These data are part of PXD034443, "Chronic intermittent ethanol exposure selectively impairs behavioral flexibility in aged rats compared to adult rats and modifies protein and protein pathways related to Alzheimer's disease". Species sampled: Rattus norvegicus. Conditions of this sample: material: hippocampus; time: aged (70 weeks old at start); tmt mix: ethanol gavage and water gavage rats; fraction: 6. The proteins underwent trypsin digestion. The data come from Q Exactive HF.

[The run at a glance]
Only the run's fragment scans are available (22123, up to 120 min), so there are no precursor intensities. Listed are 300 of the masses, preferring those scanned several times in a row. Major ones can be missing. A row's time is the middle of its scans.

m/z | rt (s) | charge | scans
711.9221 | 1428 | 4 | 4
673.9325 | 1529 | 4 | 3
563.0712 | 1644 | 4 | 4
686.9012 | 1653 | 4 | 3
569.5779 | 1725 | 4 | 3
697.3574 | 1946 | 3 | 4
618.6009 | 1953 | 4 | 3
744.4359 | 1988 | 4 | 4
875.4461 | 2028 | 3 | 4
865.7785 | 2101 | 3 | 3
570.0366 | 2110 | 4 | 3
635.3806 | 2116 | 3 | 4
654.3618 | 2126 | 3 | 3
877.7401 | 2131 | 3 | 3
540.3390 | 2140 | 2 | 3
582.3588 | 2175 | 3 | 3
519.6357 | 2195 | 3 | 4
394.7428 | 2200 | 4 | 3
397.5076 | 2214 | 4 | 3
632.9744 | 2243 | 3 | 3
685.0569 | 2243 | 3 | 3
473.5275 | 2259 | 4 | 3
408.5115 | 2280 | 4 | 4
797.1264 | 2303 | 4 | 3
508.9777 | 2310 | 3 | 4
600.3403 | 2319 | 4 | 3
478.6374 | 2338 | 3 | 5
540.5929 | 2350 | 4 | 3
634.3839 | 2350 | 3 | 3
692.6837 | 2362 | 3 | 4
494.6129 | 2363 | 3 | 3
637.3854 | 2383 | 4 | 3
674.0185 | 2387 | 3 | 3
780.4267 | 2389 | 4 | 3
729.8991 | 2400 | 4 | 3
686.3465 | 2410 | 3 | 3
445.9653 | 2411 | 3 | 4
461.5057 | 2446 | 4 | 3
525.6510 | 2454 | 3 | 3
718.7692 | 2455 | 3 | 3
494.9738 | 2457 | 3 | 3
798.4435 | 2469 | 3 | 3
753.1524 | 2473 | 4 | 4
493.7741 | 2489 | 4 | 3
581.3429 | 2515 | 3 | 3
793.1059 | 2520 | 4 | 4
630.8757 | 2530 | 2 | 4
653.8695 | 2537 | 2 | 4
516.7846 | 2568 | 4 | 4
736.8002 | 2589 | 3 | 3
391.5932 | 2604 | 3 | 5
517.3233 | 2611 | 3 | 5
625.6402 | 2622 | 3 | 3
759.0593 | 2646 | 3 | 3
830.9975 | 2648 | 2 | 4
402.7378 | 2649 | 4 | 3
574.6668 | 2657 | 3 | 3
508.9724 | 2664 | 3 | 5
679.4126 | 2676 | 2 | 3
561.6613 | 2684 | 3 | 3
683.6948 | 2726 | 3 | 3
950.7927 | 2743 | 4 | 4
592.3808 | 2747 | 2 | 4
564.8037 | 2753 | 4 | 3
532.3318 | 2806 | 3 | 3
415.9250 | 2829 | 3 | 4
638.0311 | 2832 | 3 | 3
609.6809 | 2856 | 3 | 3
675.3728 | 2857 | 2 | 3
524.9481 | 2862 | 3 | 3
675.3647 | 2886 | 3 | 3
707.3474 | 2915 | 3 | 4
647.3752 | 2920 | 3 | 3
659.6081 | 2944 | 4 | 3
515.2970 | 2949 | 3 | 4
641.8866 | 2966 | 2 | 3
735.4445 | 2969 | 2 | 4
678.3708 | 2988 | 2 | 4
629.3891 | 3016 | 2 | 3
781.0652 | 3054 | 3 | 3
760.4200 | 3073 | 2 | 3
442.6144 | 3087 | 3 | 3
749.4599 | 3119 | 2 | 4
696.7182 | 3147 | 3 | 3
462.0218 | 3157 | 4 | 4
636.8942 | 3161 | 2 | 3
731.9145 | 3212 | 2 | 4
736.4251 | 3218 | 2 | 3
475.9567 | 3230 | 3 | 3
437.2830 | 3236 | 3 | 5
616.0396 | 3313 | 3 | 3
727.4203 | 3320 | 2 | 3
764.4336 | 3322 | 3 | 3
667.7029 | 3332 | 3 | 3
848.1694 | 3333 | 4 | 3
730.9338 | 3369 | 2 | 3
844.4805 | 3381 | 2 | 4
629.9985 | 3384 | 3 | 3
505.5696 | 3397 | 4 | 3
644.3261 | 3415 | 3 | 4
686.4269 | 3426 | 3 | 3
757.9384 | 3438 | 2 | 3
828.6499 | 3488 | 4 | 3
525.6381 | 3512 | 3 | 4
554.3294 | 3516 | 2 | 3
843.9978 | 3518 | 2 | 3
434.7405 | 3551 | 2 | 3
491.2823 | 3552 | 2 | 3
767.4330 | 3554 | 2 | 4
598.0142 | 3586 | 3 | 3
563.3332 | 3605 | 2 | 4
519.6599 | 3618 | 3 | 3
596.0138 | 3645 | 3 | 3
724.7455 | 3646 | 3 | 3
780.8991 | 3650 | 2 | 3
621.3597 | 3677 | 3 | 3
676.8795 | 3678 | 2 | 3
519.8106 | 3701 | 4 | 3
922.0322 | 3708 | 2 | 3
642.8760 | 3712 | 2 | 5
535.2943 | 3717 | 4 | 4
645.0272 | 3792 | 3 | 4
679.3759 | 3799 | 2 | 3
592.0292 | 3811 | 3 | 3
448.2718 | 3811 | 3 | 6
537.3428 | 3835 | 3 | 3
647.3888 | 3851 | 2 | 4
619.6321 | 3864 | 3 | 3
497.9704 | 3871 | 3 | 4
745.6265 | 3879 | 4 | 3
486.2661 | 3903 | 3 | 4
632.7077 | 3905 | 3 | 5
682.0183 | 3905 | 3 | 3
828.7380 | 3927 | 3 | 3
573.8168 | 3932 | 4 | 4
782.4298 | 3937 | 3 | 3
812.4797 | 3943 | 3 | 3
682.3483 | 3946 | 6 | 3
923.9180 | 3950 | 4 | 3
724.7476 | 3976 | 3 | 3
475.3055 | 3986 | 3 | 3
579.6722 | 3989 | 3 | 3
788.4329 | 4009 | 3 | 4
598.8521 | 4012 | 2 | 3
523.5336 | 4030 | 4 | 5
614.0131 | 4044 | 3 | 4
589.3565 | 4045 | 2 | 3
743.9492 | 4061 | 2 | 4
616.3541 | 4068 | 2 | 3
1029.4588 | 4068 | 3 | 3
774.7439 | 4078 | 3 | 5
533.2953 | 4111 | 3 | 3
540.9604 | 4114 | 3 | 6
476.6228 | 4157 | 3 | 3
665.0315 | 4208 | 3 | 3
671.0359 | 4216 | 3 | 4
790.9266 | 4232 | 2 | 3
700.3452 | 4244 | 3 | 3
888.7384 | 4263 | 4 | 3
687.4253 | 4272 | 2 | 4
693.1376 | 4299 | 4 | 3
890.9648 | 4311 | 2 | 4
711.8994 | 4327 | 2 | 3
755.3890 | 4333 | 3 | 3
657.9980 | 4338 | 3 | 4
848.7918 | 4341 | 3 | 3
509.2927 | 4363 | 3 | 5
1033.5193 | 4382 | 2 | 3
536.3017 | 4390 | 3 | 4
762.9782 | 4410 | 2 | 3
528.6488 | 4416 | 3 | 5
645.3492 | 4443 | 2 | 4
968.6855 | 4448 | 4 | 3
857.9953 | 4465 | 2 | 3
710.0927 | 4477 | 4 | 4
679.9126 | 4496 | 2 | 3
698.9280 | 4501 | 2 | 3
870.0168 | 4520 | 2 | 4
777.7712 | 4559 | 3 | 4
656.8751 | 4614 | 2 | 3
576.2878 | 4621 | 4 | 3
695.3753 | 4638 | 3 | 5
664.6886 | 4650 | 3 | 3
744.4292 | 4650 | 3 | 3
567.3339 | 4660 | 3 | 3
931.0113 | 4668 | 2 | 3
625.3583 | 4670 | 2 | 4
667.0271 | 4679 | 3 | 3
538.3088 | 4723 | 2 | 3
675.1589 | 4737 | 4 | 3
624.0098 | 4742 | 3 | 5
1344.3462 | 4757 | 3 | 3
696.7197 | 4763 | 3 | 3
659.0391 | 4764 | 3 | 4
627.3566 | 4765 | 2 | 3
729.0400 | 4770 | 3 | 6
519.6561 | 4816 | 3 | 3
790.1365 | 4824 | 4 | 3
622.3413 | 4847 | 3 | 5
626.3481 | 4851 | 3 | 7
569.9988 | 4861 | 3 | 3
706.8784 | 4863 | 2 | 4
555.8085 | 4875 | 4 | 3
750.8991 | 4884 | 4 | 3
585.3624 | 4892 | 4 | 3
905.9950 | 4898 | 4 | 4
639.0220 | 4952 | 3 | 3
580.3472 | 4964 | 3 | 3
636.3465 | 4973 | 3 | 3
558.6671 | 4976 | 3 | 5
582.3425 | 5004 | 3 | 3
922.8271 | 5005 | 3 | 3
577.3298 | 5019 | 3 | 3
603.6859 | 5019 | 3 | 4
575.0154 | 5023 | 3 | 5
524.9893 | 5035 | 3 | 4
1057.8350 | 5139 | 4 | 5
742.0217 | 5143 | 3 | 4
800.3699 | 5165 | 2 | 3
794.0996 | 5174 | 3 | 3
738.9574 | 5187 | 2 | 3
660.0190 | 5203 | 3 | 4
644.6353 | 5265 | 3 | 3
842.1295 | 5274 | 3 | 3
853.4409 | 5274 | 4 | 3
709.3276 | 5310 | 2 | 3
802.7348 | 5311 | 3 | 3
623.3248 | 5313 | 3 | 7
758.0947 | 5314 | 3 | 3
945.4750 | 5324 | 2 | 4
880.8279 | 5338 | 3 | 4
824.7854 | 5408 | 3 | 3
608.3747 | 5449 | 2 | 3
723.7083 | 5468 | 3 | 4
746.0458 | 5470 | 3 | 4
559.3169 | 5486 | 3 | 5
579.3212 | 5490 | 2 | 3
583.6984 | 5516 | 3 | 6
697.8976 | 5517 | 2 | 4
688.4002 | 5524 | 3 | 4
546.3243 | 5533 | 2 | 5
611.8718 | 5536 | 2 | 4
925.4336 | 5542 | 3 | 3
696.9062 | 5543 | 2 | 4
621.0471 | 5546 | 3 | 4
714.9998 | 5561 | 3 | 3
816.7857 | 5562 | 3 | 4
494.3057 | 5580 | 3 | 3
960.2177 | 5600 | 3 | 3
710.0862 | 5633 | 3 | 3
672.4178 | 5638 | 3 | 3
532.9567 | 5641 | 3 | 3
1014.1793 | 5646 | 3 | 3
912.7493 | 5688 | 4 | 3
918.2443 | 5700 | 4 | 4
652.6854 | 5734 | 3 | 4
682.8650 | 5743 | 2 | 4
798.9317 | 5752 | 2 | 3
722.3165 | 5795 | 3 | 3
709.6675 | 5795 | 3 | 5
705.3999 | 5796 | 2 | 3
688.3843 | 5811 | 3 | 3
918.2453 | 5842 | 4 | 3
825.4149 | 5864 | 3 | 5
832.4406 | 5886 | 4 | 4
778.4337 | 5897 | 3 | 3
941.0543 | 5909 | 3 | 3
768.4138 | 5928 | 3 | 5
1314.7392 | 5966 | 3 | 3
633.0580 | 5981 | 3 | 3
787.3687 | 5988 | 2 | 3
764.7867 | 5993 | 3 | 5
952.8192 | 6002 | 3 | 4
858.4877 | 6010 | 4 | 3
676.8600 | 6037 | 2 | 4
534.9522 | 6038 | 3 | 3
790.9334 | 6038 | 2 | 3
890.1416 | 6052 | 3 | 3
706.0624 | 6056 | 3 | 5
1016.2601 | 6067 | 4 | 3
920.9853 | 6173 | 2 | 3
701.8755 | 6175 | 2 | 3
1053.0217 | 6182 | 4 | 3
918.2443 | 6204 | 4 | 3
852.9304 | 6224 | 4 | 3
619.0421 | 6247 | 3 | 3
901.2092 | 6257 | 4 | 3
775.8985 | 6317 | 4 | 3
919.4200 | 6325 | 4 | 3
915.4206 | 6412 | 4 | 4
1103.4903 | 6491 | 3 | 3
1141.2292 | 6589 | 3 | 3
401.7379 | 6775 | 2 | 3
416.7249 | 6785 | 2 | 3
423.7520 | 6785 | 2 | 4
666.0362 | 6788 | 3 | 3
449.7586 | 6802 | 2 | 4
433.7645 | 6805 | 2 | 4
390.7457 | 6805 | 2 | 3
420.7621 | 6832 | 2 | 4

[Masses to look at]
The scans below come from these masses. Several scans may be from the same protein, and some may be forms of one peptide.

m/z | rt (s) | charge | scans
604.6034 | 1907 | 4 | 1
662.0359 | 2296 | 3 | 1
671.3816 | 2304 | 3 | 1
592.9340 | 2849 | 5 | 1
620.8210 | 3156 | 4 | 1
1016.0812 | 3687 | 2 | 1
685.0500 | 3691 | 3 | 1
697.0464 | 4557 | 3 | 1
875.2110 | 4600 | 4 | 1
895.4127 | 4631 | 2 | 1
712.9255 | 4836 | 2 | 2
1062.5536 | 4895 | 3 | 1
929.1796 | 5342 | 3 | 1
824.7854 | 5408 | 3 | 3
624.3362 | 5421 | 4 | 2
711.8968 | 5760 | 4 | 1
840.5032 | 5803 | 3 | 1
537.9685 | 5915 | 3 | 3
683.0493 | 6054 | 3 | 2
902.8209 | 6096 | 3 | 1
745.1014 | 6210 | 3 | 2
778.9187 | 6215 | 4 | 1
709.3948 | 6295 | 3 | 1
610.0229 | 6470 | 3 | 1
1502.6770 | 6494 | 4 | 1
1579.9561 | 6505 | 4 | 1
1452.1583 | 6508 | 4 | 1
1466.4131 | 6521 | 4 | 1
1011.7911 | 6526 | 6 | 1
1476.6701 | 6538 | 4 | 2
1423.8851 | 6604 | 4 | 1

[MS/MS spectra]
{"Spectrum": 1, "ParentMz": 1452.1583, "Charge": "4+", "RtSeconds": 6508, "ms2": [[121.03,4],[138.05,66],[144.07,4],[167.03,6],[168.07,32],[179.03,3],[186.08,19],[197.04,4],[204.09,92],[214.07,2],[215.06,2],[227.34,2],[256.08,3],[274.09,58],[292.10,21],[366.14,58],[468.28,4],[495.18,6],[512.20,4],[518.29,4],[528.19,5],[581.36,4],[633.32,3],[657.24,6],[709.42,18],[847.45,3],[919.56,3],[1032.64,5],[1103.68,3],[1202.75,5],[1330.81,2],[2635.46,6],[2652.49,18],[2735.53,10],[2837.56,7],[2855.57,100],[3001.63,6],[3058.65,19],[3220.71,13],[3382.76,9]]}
ID: (+304.21)-YLQPLLAVQFTNLTLDTEIR plus an N-glycan near 3153 Da; its composition is open - 0.90
Explained peaks: 518.29 [y4], 633.32 [y5], 847.45 [y7], 468.28 [b1], 581.36 [b2], 709.42 [b3], 919.56 [b5], 1032.64 [b6], 1103.68 [b7], 1202.75 [b8], 1330.81 [b9], 138.05 [oxonium HexNAc fragment], 144.07 [oxonium HexNAc fragment], 168.07 [oxonium HexNAc-2H2O], 186.08 [oxonium HexNAc-H2O], 204.09 [oxonium HexNAc], 274.09 [oxonium NeuAc-H2O], 292.10 [oxonium NeuAc], 366.14 [oxonium HexHexNAc], 512.20 [oxonium HexHexNAcFuc], 528.19 [oxonium Hex2HexNAc], 657.24 [oxonium HexHexNAcNeuAc], 2652.49 [Y0], 2855.57 [Y1], 3001.63 [Y1+Fuc], 3058.65 [Y2], 3220.71 [Y3], 3382.76 [Y4]

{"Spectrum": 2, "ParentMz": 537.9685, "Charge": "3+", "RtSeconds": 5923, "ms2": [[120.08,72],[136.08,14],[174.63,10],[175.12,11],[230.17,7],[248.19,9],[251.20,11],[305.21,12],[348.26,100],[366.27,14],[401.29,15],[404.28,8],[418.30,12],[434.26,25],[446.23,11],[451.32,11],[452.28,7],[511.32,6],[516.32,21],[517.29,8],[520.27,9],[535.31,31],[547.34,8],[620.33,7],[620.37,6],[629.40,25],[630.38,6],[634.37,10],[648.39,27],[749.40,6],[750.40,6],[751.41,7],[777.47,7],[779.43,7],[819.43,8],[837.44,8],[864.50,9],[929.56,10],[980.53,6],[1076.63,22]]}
ID: (+304.21)-ETVDSFLDLLR - 0.99
Explained peaks: 175.12 [y1], 401.29 [y3], 516.32 [y4], 629.40 [y5], 434.26 [b1], 535.31 [b2], 634.37 [b3], 749.40 [b4], 517.29 [b2-H2O], 120.08 [imm F], 305.21 [whole tag]

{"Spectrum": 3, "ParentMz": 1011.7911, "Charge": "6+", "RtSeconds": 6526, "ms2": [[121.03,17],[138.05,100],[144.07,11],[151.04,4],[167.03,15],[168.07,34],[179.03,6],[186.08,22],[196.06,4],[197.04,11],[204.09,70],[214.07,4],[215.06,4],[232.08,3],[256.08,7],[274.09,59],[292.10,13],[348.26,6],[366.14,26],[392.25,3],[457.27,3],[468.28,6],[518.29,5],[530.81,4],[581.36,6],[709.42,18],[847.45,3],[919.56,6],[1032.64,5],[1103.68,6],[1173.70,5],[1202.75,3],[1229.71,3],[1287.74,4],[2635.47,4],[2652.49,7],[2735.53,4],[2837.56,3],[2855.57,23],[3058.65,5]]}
ID: (+304.21)-YLQPLLAVQFTNLTLDTEIR carrying about 3413 Da of N-glycan of unsettled composition - 0.90
Explained peaks: 518.29 [y4], 847.45 [y7], 468.28 [b1], 581.36 [b2], 709.42 [b3], 919.56 [b5], 1032.64 [b6], 1103.68 [b7], 1202.75 [b8], 138.05 [oxonium HexNAc fragment], 144.07 [oxonium HexNAc fragment], 168.07 [oxonium HexNAc-2H2O], 186.08 [oxonium HexNAc-H2O], 204.09 [oxonium HexNAc], 274.09 [oxonium NeuAc-H2O], 292.10 [oxonium NeuAc], 366.14 [oxonium HexHexNAc], 2652.49 [Y0], 2855.57 [Y1], 3058.65 [Y2]

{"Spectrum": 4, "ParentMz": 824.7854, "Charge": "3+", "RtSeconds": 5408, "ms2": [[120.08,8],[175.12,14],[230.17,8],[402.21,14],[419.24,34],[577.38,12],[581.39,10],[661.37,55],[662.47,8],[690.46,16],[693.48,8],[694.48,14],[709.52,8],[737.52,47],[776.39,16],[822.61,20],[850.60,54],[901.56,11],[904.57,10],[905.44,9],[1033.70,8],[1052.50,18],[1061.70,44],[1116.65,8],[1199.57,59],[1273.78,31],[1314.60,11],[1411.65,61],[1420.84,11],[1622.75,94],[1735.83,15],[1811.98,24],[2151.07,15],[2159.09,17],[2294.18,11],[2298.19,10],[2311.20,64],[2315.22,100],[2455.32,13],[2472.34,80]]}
ID: (+304.21)-K(+304.21)IPNPDFFEDLEPFR - 0.99
Explained peaks: 175.12 [y1], 419.24 [y3], 661.37 [y5], 776.39 [y6], 905.44 [y7], 1052.50 [y8], 1199.57 [y9], 1314.60 [y10], 1411.65 [y11], 1622.75 [y13], 1735.83 [y14], 737.52 [b1], 850.60 [b2], 1061.70 [b4], 1273.78 [b6], 1420.84 [b7], 1811.98 [b10], 402.21 [y3-NH3], 709.52 [a1], 822.61 [a2], 1033.70 [a4], 2472.34 [prec], 120.08 [imm F]

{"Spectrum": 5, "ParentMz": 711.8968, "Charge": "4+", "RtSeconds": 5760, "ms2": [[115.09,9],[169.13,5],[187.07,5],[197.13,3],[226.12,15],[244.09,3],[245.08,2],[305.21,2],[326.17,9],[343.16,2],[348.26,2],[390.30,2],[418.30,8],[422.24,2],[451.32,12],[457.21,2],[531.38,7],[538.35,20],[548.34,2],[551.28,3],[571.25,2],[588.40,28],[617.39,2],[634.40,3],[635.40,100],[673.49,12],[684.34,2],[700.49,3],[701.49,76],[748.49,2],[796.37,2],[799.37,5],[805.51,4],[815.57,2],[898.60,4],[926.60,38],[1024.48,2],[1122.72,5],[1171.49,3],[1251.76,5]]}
ID: (+304.21)-LLGLPQPVEMGGLDEGEGLPSK(+304.21) - 0.99
Explained peaks: 451.32 [y1], 538.35 [y2], 635.40 [y3], 748.49 [y4], 805.51 [y5], 418.30 [b1], 531.38 [b2], 588.40 [b3], 701.49 [b4], 926.60 [b6], 1122.72 [b8], 1251.76 [b9], 617.39 [y3-H2O], 390.30 [a1], 673.49 [a4], 898.60 [a6], 169.13 [internal PV-CO], 187.07 [internal EG], 197.13 [internal PV], 226.12 [internal PQ], 244.09 [internal GEG], 245.08 [internal DE], 326.17 [internal PVE], 343.16 [internal GGLD], 422.24 [internal PQPV], 457.21 [internal PVEM], 551.28 [internal PQPVE], 571.25 [internal PVEMGG], 305.21 [whole tag]

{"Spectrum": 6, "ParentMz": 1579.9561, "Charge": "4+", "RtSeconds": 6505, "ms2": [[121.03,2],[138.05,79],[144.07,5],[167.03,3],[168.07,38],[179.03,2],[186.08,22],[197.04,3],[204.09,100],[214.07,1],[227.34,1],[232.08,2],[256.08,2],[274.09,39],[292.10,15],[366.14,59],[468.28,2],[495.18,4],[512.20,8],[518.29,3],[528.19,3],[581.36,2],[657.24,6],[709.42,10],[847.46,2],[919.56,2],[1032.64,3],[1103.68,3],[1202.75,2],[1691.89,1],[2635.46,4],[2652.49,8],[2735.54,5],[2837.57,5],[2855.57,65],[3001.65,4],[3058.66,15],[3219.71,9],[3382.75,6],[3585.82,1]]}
ID: (+304.21)-YLQPLLAVQFTN(+3663.29)LTLDTEIR picked at isotope +1 - 0.90
Explained peaks: 518.29 [y4], 847.46 [y7], 468.28 [b1], 581.36 [b2], 709.42 [b3], 919.56 [b5], 1032.64 [b6], 1103.68 [b7], 1202.75 [b8], 138.05 [oxonium HexNAc fragment], 144.07 [oxonium HexNAc fragment], 168.07 [oxonium HexNAc-2H2O], 186.08 [oxonium HexNAc-H2O], 204.09 [oxonium HexNAc], 274.09 [oxonium NeuAc-H2O], 292.10 [oxonium NeuAc], 366.14 [oxonium HexHexNAc], 512.20 [oxonium HexHexNAcFuc], 528.19 [oxonium Hex2HexNAc], 657.24 [oxonium HexHexNAcNeuAc], 1691.89 [Y4²⁺], 2652.49 [Y0], 2855.57 [Y1], 3001.65 [Y1+Fuc], 3058.66 [Y2], 3382.75 [Y4]

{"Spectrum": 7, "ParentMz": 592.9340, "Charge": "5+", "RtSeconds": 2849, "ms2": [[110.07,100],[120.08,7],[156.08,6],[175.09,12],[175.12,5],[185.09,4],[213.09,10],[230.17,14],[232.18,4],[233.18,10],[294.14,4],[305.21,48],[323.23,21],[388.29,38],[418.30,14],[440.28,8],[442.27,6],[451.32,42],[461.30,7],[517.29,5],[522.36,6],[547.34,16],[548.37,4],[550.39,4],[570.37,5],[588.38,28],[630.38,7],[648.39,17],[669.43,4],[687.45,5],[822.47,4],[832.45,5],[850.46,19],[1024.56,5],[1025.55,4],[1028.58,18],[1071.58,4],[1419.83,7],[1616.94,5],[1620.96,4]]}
ID: (+304.21)-IETW(+15.99)HK(+304.21)PDLGTQENVHK(+304.21) - 0.75 or other - 0.25
Explained peaks: 451.32 [y1], 588.38 [y2], 687.45 [y3], 418.30 [b1], 547.34 [b2], 648.39 [b3], 850.46 [b4], 1419.83 [b6], 570.37 [y2-H2O], 630.38 [b3-H2O], 832.45 [b4-H2O], 1071.58 [b13-H2O²⁺], 822.47 [a4], 185.09 [internal PD-CO], 213.09 [internal PD], 110.07 [imm H], 305.21 [whole tag]

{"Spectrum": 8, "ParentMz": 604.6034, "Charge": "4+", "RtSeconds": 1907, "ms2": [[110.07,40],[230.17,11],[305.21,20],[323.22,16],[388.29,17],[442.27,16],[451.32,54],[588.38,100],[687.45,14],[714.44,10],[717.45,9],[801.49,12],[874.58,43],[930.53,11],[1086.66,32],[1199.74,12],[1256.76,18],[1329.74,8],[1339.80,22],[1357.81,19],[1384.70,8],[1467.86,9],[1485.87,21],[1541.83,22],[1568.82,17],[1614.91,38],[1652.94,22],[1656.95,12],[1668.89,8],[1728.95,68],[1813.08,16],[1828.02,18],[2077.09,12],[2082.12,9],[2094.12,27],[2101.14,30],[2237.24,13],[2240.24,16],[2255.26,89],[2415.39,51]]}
ID: (+304.21)-HK(+304.21)PDLGTQENVHK(+304.21) - 0.99
Explained peaks: 451.32 [y1], 588.38 [y2], 687.45 [y3], 801.49 [y4], 930.53 [y5], 1329.74 [y9], 1541.83 [y11], 442.27 [b1], 874.58 [b2], 1086.66 [b4], 1199.74 [b5], 1256.76 [b6], 1357.81 [b7], 1485.87 [b8], 1614.91 [b9], 1728.95 [b10], 1828.02 [b11], 1339.80 [b7-H2O], 1467.86 [b8-H2O], 2415.39 [prec], 110.07 [imm H], 305.21 [whole tag]

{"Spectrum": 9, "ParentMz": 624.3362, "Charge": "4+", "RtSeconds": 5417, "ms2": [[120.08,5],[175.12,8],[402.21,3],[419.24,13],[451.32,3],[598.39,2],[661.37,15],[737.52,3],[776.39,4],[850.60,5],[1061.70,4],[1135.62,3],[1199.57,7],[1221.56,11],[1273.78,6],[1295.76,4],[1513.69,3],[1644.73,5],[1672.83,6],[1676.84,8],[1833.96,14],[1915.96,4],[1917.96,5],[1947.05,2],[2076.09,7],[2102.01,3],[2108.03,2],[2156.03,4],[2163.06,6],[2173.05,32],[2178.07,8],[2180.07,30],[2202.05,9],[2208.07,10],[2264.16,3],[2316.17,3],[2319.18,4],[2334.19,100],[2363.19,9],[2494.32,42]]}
Relative to scan 4, this peptide measures about 21.98 Da heavier. The peaks in common include that scan's b1, b2, b4, y1, y3, y5, y6 and y9. Moved by the same mass: that scan's b6 to 1295.76, b10 to 1833.96, y13 to 1644.73.
ID: (+304.21)-K(+304.21)IPNPDFFEDLEPFR plus a sodium ion in place of a proton (+21.982 Da), site not determined - 0.90
Explained peaks: 175.12 [y1], 419.24 [y3], 661.37 [y5], 776.39 [y6], 1199.57 [y9], 1644.73 [y13], 737.52 [b1], 850.60 [b2], 1061.70 [b4], 1295.76 [b6], 1833.96 [b10], 1947.05 [b11], 2076.09 [b12], 402.21 [y3-NH3], 2494.32 [prec], 120.08 [imm F]

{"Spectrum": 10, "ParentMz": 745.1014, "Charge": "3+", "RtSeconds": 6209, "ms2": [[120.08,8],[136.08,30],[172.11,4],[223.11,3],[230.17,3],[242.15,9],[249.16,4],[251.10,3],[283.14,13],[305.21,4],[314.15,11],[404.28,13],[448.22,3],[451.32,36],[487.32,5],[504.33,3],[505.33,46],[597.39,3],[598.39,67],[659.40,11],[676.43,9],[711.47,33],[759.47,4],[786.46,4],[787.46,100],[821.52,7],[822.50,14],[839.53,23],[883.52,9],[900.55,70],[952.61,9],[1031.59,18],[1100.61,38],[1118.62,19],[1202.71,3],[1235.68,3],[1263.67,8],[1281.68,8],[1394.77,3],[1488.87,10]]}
ID: (+304.21)-VTPGQLMSYIQLFK(+304.21) - 0.99
Explained peaks: 451.32 [y1], 598.39 [y2], 711.47 [y3], 839.53 [y4], 952.61 [y5], 1202.71 [y7], 404.28 [b1], 505.33 [b2], 659.40 [b4], 787.46 [b5], 900.55 [b6], 1031.59 [b7], 1118.62 [b8], 1281.68 [b9], 1394.77 [b10], 821.52 [y4-H2O], 822.50 [y4-NH3], 487.32 [b2-H2O], 883.52 [b6-NH3], 1100.61 [b8-H2O], 1263.67 [b9-H2O], 759.47 [a5], 223.11 [internal SY-CO], 242.15 [internal QL], 251.10 [internal SY], 283.14 [internal PGQ], 120.08 [imm F], 136.08 [imm Y], 305.21 [whole tag]

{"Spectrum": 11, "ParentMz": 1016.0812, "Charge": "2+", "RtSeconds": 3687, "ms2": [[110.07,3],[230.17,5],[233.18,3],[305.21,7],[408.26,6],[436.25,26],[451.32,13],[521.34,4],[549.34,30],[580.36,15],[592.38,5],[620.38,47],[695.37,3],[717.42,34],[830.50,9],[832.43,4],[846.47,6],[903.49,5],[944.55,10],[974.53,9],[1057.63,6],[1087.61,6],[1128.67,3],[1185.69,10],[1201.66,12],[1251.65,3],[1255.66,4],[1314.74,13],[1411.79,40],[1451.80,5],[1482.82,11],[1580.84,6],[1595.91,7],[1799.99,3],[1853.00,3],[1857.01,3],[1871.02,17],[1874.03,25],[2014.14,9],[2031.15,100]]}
ID: (+304.21)-MLAPEGALNIHEK(+304.21) - 0.99
Explained peaks: 451.32 [y1], 580.36 [y2], 830.50 [y4], 944.55 [y5], 1057.63 [y6], 1128.67 [y7], 1185.69 [y8], 1411.79 [y10], 1482.82 [y11], 1595.91 [y12], 436.25 [b1], 549.34 [b2], 620.38 [b3], 717.42 [b4], 846.47 [b5], 903.49 [b6], 974.53 [b7], 1087.61 [b8], 1201.66 [b9], 1314.74 [b10], 1451.80 [b11], 1580.84 [b12], 408.26 [a1], 521.34 [a2], 592.38 [a3], 2031.15 [prec], 110.07 [imm H], 305.21 [whole tag]

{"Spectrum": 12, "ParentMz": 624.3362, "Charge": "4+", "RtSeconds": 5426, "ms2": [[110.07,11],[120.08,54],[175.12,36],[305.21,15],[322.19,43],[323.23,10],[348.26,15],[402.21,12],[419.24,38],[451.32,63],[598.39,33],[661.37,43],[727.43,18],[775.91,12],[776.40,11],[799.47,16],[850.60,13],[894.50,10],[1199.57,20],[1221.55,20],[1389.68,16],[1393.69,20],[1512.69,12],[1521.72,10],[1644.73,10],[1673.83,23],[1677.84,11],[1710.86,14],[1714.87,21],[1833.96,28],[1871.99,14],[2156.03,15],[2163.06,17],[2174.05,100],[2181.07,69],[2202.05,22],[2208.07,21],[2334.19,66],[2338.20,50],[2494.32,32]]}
The same precursor as scan 9 and at about the same time. Recurring here: that scan's b2, b10, y1, y3, y5, y6, y9 and y13.
ID: (+304.21)-K(+304.21)IPNPDFFEDLEPFR with a sodium ion in place of a proton (+21.982 Da) (unlocalised) - 0.90
Explained peaks: 175.12 [y1], 322.19 [y2], 419.24 [y3], 661.37 [y5], 776.40 [y6], 1199.57 [y9], 1644.73 [y13], 850.60 [b2], 1833.96 [b10], 402.21 [y3-NH3], 2494.32 [prec], 120.08 [imm F], 305.21 [whole tag]

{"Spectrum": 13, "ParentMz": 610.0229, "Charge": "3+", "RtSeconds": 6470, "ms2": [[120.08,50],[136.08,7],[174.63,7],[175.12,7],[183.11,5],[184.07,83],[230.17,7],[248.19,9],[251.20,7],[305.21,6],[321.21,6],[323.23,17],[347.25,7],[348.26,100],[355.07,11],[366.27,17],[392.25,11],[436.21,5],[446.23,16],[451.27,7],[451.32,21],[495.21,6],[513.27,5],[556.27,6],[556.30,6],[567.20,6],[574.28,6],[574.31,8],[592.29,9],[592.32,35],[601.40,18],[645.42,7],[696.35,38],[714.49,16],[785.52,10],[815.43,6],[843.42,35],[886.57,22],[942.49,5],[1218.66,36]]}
ID: (+304.21)-FEDFVTALSILLR - 0.99
Explained peaks: 175.12 [y1], 601.40 [y5], 714.49 [y6], 785.52 [y7], 886.57 [y8], 696.35 [b3], 843.42 [b4], 942.49 [b5], 815.43 [a4], 120.08 [imm F], 305.21 [whole tag]

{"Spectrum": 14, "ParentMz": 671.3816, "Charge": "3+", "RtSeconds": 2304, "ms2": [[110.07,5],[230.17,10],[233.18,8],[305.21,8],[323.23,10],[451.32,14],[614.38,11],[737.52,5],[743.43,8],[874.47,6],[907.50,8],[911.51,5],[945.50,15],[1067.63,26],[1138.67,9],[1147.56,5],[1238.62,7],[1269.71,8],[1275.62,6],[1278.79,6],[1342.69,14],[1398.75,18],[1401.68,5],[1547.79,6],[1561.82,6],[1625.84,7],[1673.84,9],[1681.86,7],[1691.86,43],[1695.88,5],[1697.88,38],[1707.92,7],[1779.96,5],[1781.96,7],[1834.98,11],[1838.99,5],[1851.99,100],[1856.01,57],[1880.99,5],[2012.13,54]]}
ID: (+304.21)-K(+304.21)QSN(+0.98)AMEYK(+304.21) - 0.98
Explained peaks: 451.32 [y1], 614.38 [y2], 743.43 [y3], 874.47 [y4], 945.50 [y5], 1147.56 [y7], 1275.62 [y8], 737.52 [b1], 1067.63 [b4], 1138.67 [b5], 1269.71 [b6], 1398.75 [b7], 1561.82 [b8], 2012.13 [prec], 305.21 [whole tag]

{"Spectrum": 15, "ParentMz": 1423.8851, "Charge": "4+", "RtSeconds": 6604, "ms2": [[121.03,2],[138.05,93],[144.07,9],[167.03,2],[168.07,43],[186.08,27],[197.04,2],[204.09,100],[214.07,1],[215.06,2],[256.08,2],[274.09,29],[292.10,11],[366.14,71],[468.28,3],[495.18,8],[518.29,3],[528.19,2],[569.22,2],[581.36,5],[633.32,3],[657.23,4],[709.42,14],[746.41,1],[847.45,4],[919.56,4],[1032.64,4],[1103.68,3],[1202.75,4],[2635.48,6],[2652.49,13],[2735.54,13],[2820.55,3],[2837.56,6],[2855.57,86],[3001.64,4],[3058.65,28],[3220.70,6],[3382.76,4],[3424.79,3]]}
ID: (+304.21)-YLQPLLAVQFTNLTLDTEIR plus an N-glycan near 3040 Da; its composition is open - 0.90
Explained peaks: 518.29 [y4], 633.32 [y5], 746.41 [y6], 847.45 [y7], 468.28 [b1], 581.36 [b2], 709.42 [b3], 919.56 [b5], 1032.64 [b6], 1103.68 [b7], 1202.75 [b8], 138.05 [oxonium HexNAc fragment], 144.07 [oxonium HexNAc fragment], 168.07 [oxonium HexNAc-2H2O], 186.08 [oxonium HexNAc-H2O], 204.09 [oxonium HexNAc], 274.09 [oxonium NeuAc-H2O], 292.10 [oxonium NeuAc], 366.14 [oxonium HexHexNAc], 528.19 [oxonium Hex2HexNAc], 657.23 [oxonium HexHexNAcNeuAc], 2652.49 [Y0], 2855.57 [Y1], 3001.64 [Y1+Fuc], 3058.65 [Y2], 3220.70 [Y3], 3382.76 [Y4]

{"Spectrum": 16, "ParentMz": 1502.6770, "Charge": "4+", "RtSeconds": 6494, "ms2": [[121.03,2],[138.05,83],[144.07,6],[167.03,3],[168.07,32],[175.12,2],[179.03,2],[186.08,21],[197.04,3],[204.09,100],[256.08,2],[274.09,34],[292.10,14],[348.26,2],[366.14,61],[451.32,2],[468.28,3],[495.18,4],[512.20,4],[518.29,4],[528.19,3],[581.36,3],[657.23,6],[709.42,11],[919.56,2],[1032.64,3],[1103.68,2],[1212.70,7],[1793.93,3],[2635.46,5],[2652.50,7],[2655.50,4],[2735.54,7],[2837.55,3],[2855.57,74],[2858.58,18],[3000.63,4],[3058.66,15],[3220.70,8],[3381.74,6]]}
ID: (+304.21)-YLQPLLAVQFTNLTLDTEIR plus an N-glycan near 3355 Da; its composition is open - 0.90
Explained peaks: 175.12 [y1], 518.29 [y4], 468.28 [b1], 581.36 [b2], 709.42 [b3], 919.56 [b5], 1032.64 [b6], 1103.68 [b7], 138.05 [oxonium HexNAc fragment], 144.07 [oxonium HexNAc fragment], 168.07 [oxonium HexNAc-2H2O], 186.08 [oxonium HexNAc-H2O], 204.09 [oxonium HexNAc], 274.09 [oxonium NeuAc-H2O], 292.10 [oxonium NeuAc], 366.14 [oxonium HexHexNAc], 528.19 [oxonium Hex2HexNAc], 657.23 [oxonium HexHexNAcNeuAc], 2652.50 [Y0], 2855.57 [Y1], 3058.66 [Y2], 3220.70 [Y3]

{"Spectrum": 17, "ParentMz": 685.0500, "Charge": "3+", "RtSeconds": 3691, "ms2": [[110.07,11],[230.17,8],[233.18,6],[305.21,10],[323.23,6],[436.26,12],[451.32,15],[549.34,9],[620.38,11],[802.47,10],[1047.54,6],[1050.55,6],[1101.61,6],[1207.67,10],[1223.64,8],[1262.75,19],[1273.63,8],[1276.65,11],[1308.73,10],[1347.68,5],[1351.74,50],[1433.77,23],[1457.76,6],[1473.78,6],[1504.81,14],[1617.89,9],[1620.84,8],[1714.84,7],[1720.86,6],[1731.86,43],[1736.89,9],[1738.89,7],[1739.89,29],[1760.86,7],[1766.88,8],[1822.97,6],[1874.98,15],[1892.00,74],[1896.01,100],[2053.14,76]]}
Against scan 11, the neutral mass is about 21.98 Da heavier. Shared peaks include scan 11's b1, b2, b3 and y1. Moved by the same mass: scan 11's b9 to 1223.64, b11 to 1473.78, y10 to 1433.77, y11 to 1504.81, y12 to 1617.89.
ID: (+304.21)-MLAPEGALNIHEK(+304.21) and a sodium ion in place of a proton (+21.982 Da), position not fixed by the fragments - 0.90
Explained peaks: 451.32 [y1], 1433.77 [y10], 1504.81 [y11], 1617.89 [y12], 436.26 [b1], 549.34 [b2], 620.38 [b3], 1223.64 [b9], 1473.78 [b11], 2053.14 [prec], 110.07 [imm H], 305.21 [whole tag]

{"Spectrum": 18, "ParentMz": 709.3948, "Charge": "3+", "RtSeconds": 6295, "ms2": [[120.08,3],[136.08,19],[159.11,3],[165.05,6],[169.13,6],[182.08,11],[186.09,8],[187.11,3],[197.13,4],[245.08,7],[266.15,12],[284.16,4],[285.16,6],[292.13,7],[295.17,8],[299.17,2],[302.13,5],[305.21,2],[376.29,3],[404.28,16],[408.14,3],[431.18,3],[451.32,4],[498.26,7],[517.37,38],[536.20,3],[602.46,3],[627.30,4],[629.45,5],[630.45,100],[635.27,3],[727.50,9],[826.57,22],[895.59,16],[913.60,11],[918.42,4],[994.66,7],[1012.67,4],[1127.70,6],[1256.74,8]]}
ID: (+304.21)-VILPVSVDEYQVGQLY - 0.99
Explained peaks: 182.08 [y1], 295.17 [y2], 404.28 [b1], 517.37 [b2], 630.45 [b3], 727.50 [b4], 826.57 [b5], 913.60 [b6], 1012.67 [b7], 1127.70 [b8], 1256.74 [b9], 895.59 [b6-H2O], 994.66 [b7-H2O], 376.29 [a1], 602.46 [a3], 159.11 [internal VS-CO], 169.13 [internal PV-CO], 186.09 [internal GQ], 187.11 [internal VS], 197.13 [internal PV], 245.08 [internal DE], 266.15 [internal PVS-H2O], 284.16 [internal PVS], 285.16 [internal QVG], 292.13 [internal YQ], 299.17 [internal GQL], 302.13 [internal SVD], 408.14 [internal DEY], 431.18 [internal SVDE], 498.26 [internal PVSVD], 536.20 [internal DEYQ], 627.30 [internal PVSVDE], 136.08 [imm Y], 305.21 [whole tag]

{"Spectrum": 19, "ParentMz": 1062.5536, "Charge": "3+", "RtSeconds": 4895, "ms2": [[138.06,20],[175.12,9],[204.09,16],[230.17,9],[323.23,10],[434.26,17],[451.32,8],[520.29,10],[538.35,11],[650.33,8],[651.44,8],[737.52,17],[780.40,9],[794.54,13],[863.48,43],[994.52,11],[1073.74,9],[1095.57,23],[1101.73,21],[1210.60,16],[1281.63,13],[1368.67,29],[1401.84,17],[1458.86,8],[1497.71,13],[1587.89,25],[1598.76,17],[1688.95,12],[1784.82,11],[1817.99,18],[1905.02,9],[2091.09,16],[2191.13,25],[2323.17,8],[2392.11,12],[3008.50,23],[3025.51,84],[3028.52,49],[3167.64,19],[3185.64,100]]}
ID: (+304.21)-K(+304.21)GPPLGGGEGETESADTMPFVMLTR - 0.99
Explained peaks: 175.12 [y1], 520.29 [y4], 863.48 [y7], 994.52 [y8], 1095.57 [y9], 1210.60 [y10], 1281.63 [y11], 1368.67 [y12], 1497.71 [y13], 1598.76 [y14], 1784.82 [y16], 2392.11 [y23], 737.52 [b1], 794.54 [b2], 1101.73 [b5], 1401.84 [b9], 1458.86 [b10], 1587.89 [b11], 1688.95 [b12], 1817.99 [b13], 1905.02 [b14], 2091.09 [b16], 2323.17 [b18], 1073.74 [a5], 3185.64 [prec]

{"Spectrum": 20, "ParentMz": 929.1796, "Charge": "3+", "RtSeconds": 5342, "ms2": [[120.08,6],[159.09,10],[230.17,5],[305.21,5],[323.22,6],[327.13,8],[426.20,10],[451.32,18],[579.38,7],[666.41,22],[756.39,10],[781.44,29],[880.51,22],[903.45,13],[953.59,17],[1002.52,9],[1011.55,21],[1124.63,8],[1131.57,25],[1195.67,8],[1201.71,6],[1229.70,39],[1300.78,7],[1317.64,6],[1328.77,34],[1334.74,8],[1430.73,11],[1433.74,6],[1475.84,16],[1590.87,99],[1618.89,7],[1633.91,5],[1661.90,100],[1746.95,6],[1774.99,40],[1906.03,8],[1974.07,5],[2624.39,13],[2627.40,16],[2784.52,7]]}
ID: (+304.21)-K(+304.21)TDFEVFDALMVDSQK(+304.21) - 0.99
Explained peaks: 451.32 [y1], 579.38 [y2], 666.41 [y3], 781.44 [y4], 880.51 [y5], 1011.55 [y6], 1124.63 [y7], 1195.67 [y8], 953.59 [b3], 1229.70 [b5], 1328.77 [b6], 1475.84 [b7], 1590.87 [b8], 1661.90 [b9], 1774.99 [b10], 1906.03 [b11], 1201.71 [a5], 1300.78 [a6], 1633.91 [a9], 120.08 [imm F], 305.21 [whole tag]

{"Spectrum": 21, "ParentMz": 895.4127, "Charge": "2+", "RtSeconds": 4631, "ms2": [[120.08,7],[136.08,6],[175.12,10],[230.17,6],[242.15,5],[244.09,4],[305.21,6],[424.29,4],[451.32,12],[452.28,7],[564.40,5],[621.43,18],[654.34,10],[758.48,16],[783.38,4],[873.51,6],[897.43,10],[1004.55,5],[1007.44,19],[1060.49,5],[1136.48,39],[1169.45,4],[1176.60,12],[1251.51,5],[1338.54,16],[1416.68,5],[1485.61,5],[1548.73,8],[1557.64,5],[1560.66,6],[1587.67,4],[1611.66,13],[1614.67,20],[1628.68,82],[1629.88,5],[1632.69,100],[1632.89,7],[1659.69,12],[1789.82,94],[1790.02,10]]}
ID: (+304.21)-FSDEGGYTC(+57.02)FFR - 0.99
Explained peaks: 175.12 [y1], 1007.44 [y8], 1136.48 [y9], 1251.51 [y10], 1338.54 [y11], 452.28 [b1], 654.34 [b3], 783.38 [b4], 897.43 [b6], 1060.49 [b7], 424.29 [a1], 1789.82 [prec], 244.09 [internal EGG], 120.08 [imm F], 136.08 [imm Y], 305.21 [whole tag]

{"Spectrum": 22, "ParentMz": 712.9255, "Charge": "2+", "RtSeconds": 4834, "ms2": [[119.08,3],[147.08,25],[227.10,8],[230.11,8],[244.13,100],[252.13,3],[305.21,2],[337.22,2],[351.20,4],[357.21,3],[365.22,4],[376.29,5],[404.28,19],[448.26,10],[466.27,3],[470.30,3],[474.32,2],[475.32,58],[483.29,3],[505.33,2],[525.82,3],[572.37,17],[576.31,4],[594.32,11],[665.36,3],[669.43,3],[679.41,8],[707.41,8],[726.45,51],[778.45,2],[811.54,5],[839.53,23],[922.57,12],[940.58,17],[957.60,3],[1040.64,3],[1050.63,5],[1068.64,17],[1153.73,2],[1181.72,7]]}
ID: (+304.21)-VAPPGLTQIPQ - 0.99
Explained peaks: 147.08 [y1], 244.13 [y2], 357.21 [y3], 404.28 [b1], 475.32 [b2], 572.37 [b3], 669.43 [b4], 726.45 [b5], 839.53 [b6], 940.58 [b7], 1068.64 [b8], 1181.72 [b9], 227.10 [y2-NH3], 922.57 [b7-H2O], 1050.63 [b8-H2O], 376.29 [a1], 811.54 [a6], 1040.64 [a8], 1153.73 [a9], 230.11 [internal TQ], 252.13 [internal PPG], 365.22 [internal PPGL], 466.27 [internal PPGLT], 594.32 [internal PPGLTQ], 305.21 [whole tag]

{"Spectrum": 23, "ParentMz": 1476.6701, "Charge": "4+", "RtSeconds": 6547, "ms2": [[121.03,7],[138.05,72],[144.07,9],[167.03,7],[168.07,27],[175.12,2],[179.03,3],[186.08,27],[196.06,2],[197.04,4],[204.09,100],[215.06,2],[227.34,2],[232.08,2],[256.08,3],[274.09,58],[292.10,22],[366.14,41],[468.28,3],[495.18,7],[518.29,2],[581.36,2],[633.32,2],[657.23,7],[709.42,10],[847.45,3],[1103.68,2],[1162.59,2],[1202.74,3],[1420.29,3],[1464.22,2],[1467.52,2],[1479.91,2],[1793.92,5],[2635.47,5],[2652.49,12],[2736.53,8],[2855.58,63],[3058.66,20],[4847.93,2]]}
ID: (+304.21)-YLQPLLAVQFTNLTLDTEIR plus an N-glycan near 3251 Da; its composition is open - 0.90
Explained peaks: 175.12 [y1], 518.29 [y4], 633.32 [y5], 847.45 [y7], 468.28 [b1], 581.36 [b2], 709.42 [b3], 1103.68 [b7], 1202.74 [b8], 138.05 [oxonium HexNAc fragment], 144.07 [oxonium HexNAc fragment], 168.07 [oxonium HexNAc-2H2O], 186.08 [oxonium HexNAc-H2O], 204.09 [oxonium HexNAc], 274.09 [oxonium NeuAc-H2O], 292.10 [oxonium NeuAc], 366.14 [oxonium HexHexNAc], 657.23 [oxonium HexHexNAcNeuAc], 2652.49 [Y0], 2855.58 [Y1], 3058.66 [Y2]

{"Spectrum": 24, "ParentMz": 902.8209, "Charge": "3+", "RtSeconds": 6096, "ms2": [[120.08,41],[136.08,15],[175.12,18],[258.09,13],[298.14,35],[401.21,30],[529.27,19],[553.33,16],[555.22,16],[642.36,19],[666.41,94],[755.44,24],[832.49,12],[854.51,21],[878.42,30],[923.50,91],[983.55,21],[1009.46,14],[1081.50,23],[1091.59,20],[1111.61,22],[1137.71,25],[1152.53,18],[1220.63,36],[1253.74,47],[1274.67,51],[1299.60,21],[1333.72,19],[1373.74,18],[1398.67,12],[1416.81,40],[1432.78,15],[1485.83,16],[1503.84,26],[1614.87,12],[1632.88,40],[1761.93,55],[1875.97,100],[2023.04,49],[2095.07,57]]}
ID: (+304.21)-TFLPC(+57.02)PAELVYQEVILQPER - 0.99
Explained peaks: 175.12 [y1], 401.21 [y3], 529.27 [y4], 642.36 [y5], 755.44 [y6], 854.51 [y7], 983.55 [y8], 1111.61 [y9], 1274.67 [y10], 1373.74 [y11], 553.33 [b2], 666.41 [b3], 923.50 [b5], 1091.59 [b7], 1220.63 [b8], 1333.72 [b9], 1432.78 [b10], 2023.04 [y17-H2O], 258.09 [internal PC(+57.02)], 298.14 [internal PAE], 555.22 [internal PC(+57.02)PAE], 120.08 [imm F], 136.08 [imm Y]

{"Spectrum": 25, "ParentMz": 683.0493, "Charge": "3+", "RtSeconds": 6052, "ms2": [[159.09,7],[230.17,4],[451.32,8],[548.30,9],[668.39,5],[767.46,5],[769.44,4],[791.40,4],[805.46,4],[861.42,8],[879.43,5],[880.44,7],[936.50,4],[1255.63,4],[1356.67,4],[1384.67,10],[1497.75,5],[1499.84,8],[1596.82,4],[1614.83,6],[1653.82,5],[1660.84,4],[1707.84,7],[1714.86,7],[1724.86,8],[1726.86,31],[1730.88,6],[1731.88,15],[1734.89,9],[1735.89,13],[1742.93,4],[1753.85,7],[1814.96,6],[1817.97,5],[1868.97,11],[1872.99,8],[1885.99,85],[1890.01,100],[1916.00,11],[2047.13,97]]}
ID: (+304.21)-NEWGSLLEELVK(+304.21) plus a sodium ion in place of a proton (+21.982 Da), site not determined - 0.40 or other - 0.60
Explained peaks: 451.32 [y1], 1499.84 [y10], 548.30 [b2], 791.40 [b4], 1255.63 [b8], 1384.67 [b9], 1497.75 [b10], 1596.82 [b11], 1356.67 [a9], 2047.13 [prec], 159.09 [imm W]

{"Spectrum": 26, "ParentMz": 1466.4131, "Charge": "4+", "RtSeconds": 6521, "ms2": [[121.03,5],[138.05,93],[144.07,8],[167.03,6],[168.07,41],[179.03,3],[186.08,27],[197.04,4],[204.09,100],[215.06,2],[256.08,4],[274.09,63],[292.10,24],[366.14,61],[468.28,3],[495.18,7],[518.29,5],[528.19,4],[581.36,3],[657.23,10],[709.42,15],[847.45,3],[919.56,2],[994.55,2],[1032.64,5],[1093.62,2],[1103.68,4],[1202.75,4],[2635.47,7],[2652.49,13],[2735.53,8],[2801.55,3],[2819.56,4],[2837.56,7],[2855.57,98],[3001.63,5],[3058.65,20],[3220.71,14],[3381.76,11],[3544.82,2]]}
ID: (+304.21)-YLQPLLAVQFTN(+3210.14)LTLDTEIR - 0.90
Explained peaks: 518.29 [y4], 847.45 [y7], 468.28 [b1], 581.36 [b2], 709.42 [b3], 919.56 [b5], 1032.64 [b6], 1103.68 [b7], 1202.75 [b8], 138.05 [oxonium HexNAc fragment], 144.07 [oxonium HexNAc fragment], 168.07 [oxonium HexNAc-2H2O], 186.08 [oxonium HexNAc-H2O], 204.09 [oxonium HexNAc], 274.09 [oxonium NeuAc-H2O], 292.10 [oxonium NeuAc], 366.14 [oxonium HexHexNAc], 528.19 [oxonium Hex2HexNAc], 657.23 [oxonium HexHexNAcNeuAc], 2652.49 [Y0], 2855.57 [Y1], 3001.63 [Y1+Fuc], 3058.65 [Y2], 3220.71 [Y3], 3544.82 [Y5]

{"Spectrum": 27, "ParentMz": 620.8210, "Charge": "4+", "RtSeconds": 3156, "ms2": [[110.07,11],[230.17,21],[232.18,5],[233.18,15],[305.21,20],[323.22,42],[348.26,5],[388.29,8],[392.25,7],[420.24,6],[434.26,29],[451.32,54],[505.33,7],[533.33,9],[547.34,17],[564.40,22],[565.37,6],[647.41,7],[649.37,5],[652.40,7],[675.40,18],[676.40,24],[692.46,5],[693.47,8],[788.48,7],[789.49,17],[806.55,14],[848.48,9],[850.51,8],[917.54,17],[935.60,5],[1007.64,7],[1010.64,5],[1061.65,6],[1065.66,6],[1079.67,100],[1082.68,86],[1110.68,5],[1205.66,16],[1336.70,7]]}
ID: (+304.21)-GRPM(+15.99)VISSGMQSMDTMK(+304.21) - 0.55 or other - 0.45
Explained peaks: 451.32 [y1], 1205.66 [b9], 1336.70 [b10], 305.21 [whole tag]

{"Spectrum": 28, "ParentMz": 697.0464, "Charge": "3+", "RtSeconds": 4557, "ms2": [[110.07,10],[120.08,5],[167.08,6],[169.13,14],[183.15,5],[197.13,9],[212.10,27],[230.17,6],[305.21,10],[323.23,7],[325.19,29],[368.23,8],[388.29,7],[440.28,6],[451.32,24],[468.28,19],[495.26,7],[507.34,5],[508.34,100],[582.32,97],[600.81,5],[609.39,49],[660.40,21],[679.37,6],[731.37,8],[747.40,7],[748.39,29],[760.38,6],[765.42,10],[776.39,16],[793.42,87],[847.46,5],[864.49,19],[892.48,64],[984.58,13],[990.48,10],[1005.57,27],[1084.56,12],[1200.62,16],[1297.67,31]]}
ID: (+304.21)-YNPNVLPVQC(+47.98)TGK(+304.21) - 0.90
Explained peaks: 451.32 [y1], 508.34 [y2], 609.39 [y3], 760.38 [y4], 1084.56 [y7], 468.28 [b1], 582.32 [b2], 679.37 [b3], 793.42 [b4], 892.48 [b5], 1005.57 [b6], 776.39 [b4-NH3], 440.28 [a1], 765.42 [a4], 864.49 [a5], 169.13 [internal PV-CO], 197.13 [internal PV], 212.10 [internal NP], 325.19 [internal PVQ], 305.21 [whole tag]

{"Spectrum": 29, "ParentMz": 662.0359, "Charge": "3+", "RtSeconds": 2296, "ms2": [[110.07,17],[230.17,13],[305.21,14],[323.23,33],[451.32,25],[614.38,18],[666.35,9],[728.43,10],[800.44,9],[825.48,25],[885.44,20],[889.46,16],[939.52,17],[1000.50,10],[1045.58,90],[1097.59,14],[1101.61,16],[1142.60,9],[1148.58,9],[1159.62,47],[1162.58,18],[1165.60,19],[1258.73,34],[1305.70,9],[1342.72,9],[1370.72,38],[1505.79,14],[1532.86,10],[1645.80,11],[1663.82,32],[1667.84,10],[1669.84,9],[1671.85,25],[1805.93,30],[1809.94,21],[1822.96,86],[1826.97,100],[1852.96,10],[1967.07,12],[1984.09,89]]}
ID: (+304.21)-QRPMIDNPNYK(+304.21) - 0.99
Explained peaks: 451.32 [y1], 614.38 [y2], 728.43 [y3], 825.48 [y4], 939.52 [y5], 1045.58 [b6], 1159.62 [b7], 1370.72 [b9], 800.44 [b4-NH3], 1142.60 [b7-NH3], 1342.72 [a9], 1984.09 [prec], 305.21 [whole tag]

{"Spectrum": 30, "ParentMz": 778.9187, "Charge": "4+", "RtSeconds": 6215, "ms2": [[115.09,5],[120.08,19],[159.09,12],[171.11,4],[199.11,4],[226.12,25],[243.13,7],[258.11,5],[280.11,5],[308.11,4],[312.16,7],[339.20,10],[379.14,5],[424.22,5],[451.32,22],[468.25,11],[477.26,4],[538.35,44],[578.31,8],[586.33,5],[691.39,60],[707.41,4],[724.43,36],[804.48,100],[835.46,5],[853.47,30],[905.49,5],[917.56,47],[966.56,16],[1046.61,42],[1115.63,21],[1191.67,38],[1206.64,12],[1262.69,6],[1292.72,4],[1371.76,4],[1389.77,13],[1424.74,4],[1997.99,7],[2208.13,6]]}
ID: (+304.21)-GDTLLLEC(+57.02)FAEGLPTPQIEWSK(+304.21) - 0.99
Explained peaks: 451.32 [y1], 538.35 [y2], 724.43 [y3], 853.47 [y4], 966.56 [y5], 1191.67 [y7], 1292.72 [y8], 1389.77 [y9], 477.26 [b2], 578.31 [b3], 691.39 [b4], 804.48 [b5], 917.56 [b6], 1046.61 [b7], 1206.64 [b8], 1424.74 [b10], 707.41 [y3-NH3], 835.46 [y4-H2O], 1371.76 [y9-H2O], 171.11 [internal GL], 199.11 [internal PT], 226.12 [internal PQ], 243.13 [internal LE], 258.11 [internal AEG], 280.11 [internal C(+57.02)F-CO], 308.11 [internal C(+57.02)F], 339.20 [internal PQI], 379.14 [internal C(+57.02)FA], 424.22 [internal PTPQ], 468.25 [internal PQIE], 120.08 [imm F], 159.09 [imm W]

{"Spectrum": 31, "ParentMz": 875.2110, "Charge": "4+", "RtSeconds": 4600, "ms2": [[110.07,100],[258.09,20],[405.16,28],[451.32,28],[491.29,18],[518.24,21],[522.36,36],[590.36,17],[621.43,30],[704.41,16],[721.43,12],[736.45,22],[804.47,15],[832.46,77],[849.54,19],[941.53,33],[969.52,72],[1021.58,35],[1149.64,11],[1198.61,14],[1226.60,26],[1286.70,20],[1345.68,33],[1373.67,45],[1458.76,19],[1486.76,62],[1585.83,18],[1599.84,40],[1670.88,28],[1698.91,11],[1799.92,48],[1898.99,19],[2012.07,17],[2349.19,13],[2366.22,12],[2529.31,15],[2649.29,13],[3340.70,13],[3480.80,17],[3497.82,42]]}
ID: (+304.21)-WVGGQHPC(+57.02)FIIAEIGQNHQGDLDVAK(+304.21) - 0.99
Explained peaks: 451.32 [y1], 522.36 [y2], 621.43 [y3], 736.45 [y4], 849.54 [y5], 1021.58 [y7], 1149.64 [y8], 1286.70 [y9], 1585.83 [y12], 1698.91 [y13], 1898.99 [y15], 2012.07 [y16], 2529.31 [y20], 491.29 [b1], 590.36 [b2], 704.41 [b4], 832.46 [b5], 969.52 [b6], 1226.60 [b8], 1373.67 [b9], 1486.76 [b10], 1599.84 [b11], 1670.88 [b12], 1799.92 [b13], 2349.19 [b18], 2649.29 [b21], 804.47 [a5], 941.53 [a6], 1198.61 [a8], 1345.68 [a9], 1458.76 [a10], 3497.82 [prec], 258.09 [internal PC(+57.02)], 405.16 [internal PC(+57.02)F], 518.24 [internal PC(+57.02)FI], 110.07 [imm H]

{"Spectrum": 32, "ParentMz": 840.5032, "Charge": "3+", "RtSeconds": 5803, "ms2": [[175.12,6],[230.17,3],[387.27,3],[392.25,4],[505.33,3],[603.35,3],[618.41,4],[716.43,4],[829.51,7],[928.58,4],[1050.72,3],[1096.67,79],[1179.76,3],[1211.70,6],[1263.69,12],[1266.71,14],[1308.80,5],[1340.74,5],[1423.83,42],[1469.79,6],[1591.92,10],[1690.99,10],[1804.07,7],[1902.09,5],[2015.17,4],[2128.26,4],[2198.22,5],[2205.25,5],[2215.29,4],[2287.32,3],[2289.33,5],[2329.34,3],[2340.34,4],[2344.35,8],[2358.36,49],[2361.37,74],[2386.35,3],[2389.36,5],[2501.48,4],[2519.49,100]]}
ID: (+304.21)-SLLK(+304.21)EEDPAVLISEVLR - 0.99
Explained peaks: 175.12 [y1], 387.27 [y3], 603.35 [y5], 716.43 [y6], 829.51 [y7], 928.58 [y8], 1096.67 [y10], 1211.70 [y11], 1340.74 [y12], 1469.79 [y13], 1902.09 [y14], 2015.17 [y15], 2128.26 [y16], 392.25 [b1], 505.33 [b2], 618.41 [b3], 1050.72 [b4], 1179.76 [b5], 1308.80 [b6], 1423.83 [b7], 1591.92 [b9], 1690.99 [b10], 1804.07 [b11], 2215.29 [b15-NH3], 2519.49 [prec]

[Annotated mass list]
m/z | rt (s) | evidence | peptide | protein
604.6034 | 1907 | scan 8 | (+304.21)-HK(+304.21)PDLGTQENVHK(+304.21) | Pitpna
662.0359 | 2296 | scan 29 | (+304.21)-QRPMIDNPNYK(+304.21) | Canx
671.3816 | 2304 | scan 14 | (+304.21)-K(+304.21)QSN(+0.98)AMEYK(+304.21) | Canx
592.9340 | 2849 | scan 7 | (+304.21)-IETW(+15.99)HK(+304.21)PDLGTQENVHK(+304.21) (uncertain) | Pitpna, if the peptide is right
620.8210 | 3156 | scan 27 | (+304.21)-GRPM(+15.99)VISSGMQSMDTMK(+304.21) (uncertain) | Nans, if the peptide is right
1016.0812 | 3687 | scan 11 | (+304.21)-MLAPEGALNIHEK(+304.21) | Pitpna
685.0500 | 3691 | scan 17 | (+304.21)-MLAPEGALNIHEK(+304.21), carrying a sodium ion in place of a proton (+21.982 Da) at an undetermined site | Pitpna
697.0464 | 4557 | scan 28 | (+304.21)-YNPNVLPVQC(+47.98)TGK(+304.21) | Atp1b1
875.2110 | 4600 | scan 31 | (+304.21)-WVGGQHPC(+57.02)FIIAEIGQNHQGDLDVAK(+304.21) | Nans
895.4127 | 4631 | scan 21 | (+304.21)-FSDEGGYTC(+57.02)FFR | Mog
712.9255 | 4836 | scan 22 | (+304.21)-VAPPGLTQIPQ | Atp1b1
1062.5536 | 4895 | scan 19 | (+304.21)-K(+304.21)GPPLGGGEGETESADTMPFVMLTR | Upf2
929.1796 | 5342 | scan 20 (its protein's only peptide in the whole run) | (+304.21)-K(+304.21)TDFEVFDALMVDSQK(+304.21) | Prkab1 (rests on one peptide)
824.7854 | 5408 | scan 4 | (+304.21)-K(+304.21)IPNPDFFEDLEPFR | Canx
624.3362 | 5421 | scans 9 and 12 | (+304.21)-K(+304.21)IPNPDFFEDLEPFR and a sodium ion in place of a proton (+21.982 Da), position not fixed by the fragments | Canx
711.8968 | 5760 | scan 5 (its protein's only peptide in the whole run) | (+304.21)-LLGLPQPVEMGGLDEGEGLPSK(+304.21) | Ptpn5 (rests on one peptide)
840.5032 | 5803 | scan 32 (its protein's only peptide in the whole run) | (+304.21)-SLLK(+304.21)EEDPAVLISEVLR | Mtfr1l (rests on one peptide)
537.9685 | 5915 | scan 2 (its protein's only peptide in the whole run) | (+304.21)-ETVDSFLDLLR | Slc1a4 (rests on one peptide)
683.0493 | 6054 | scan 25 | (+304.21)-NEWGSLLEELVK(+304.21) with a sodium ion in place of a proton (+21.982 Da); the site is not settled (only a guess) | Pfkl, if the peptide is right
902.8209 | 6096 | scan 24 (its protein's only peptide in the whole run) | (+304.21)-TFLPC(+57.02)PAELVYQEVILQPER | Stard3 (rests on one peptide)
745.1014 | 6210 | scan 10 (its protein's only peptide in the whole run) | (+304.21)-VTPGQLMSYIQLFK(+304.21) | Scfd2 (rests on one peptide)
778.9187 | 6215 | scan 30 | (+304.21)-GDTLLLEC(+57.02)FAEGLPTPQIEWSK(+304.21) | Chl1
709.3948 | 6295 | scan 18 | (+304.21)-VILPVSVDEYQVGQLY | Pitpna
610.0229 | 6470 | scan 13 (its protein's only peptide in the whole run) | (+304.21)-FEDFVTALSILLR | Kcnip1 (rests on one peptide)
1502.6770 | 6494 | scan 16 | (+304.21)-YLQPLLAVQFTNLTLDTEIR plus an N-glycan near 3355 Da; its composition is open | Atp1b1
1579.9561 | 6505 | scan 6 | (+304.21)-YLQPLLAVQFTN(+3663.29)LTLDTEIR picked at isotope +1 | Atp1b1
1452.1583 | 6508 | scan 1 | (+304.21)-YLQPLLAVQFTNLTLDTEIR carrying about 3153 Da of N-glycan of unsettled composition | Atp1b1
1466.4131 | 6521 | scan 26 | (+304.21)-YLQPLLAVQFTN(+3210.14)LTLDTEIR | Atp1b1
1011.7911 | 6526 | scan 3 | (+304.21)-YLQPLLAVQFTNLTLDTEIR carrying about 3413 Da of N-glycan of unsettled composition | Atp1b1
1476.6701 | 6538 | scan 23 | (+304.21)-YLQPLLAVQFTNLTLDTEIR, glycosylated (about 3251 Da of glycan, composition uncertain) | Atp1b1
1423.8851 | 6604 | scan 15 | (+304.21)-YLQPLLAVQFTNLTLDTEIR with an N-glycan of about 3040 Da, composition not settled | Atp1b1

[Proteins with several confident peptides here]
- Scans 1, 3, 6, 15, 16, 22, 23, 26 and 28: 3 peptides of Sodium/potassium-transporting ATPase subunit beta-1 (Atp1b1, P07340). These scans cover residues 72-82, 205-217 and 255-274 of its 304 residues.
- Scans 4, 9, 12, 14 and 29: 3 peptides of Calnexin (Canx, P35565). These scans cover residues 371-381, 402-416 and 508-516 of its 591 residues.
- Scans 8, 11, 17 and 18: 3 peptides of Phosphatidylinositol transfer protein alpha isoform (Pitpna, P16446). These scans cover residues 9-24, 75-87 and 116-128 of its 271 residues. Scan 7 may belong here too.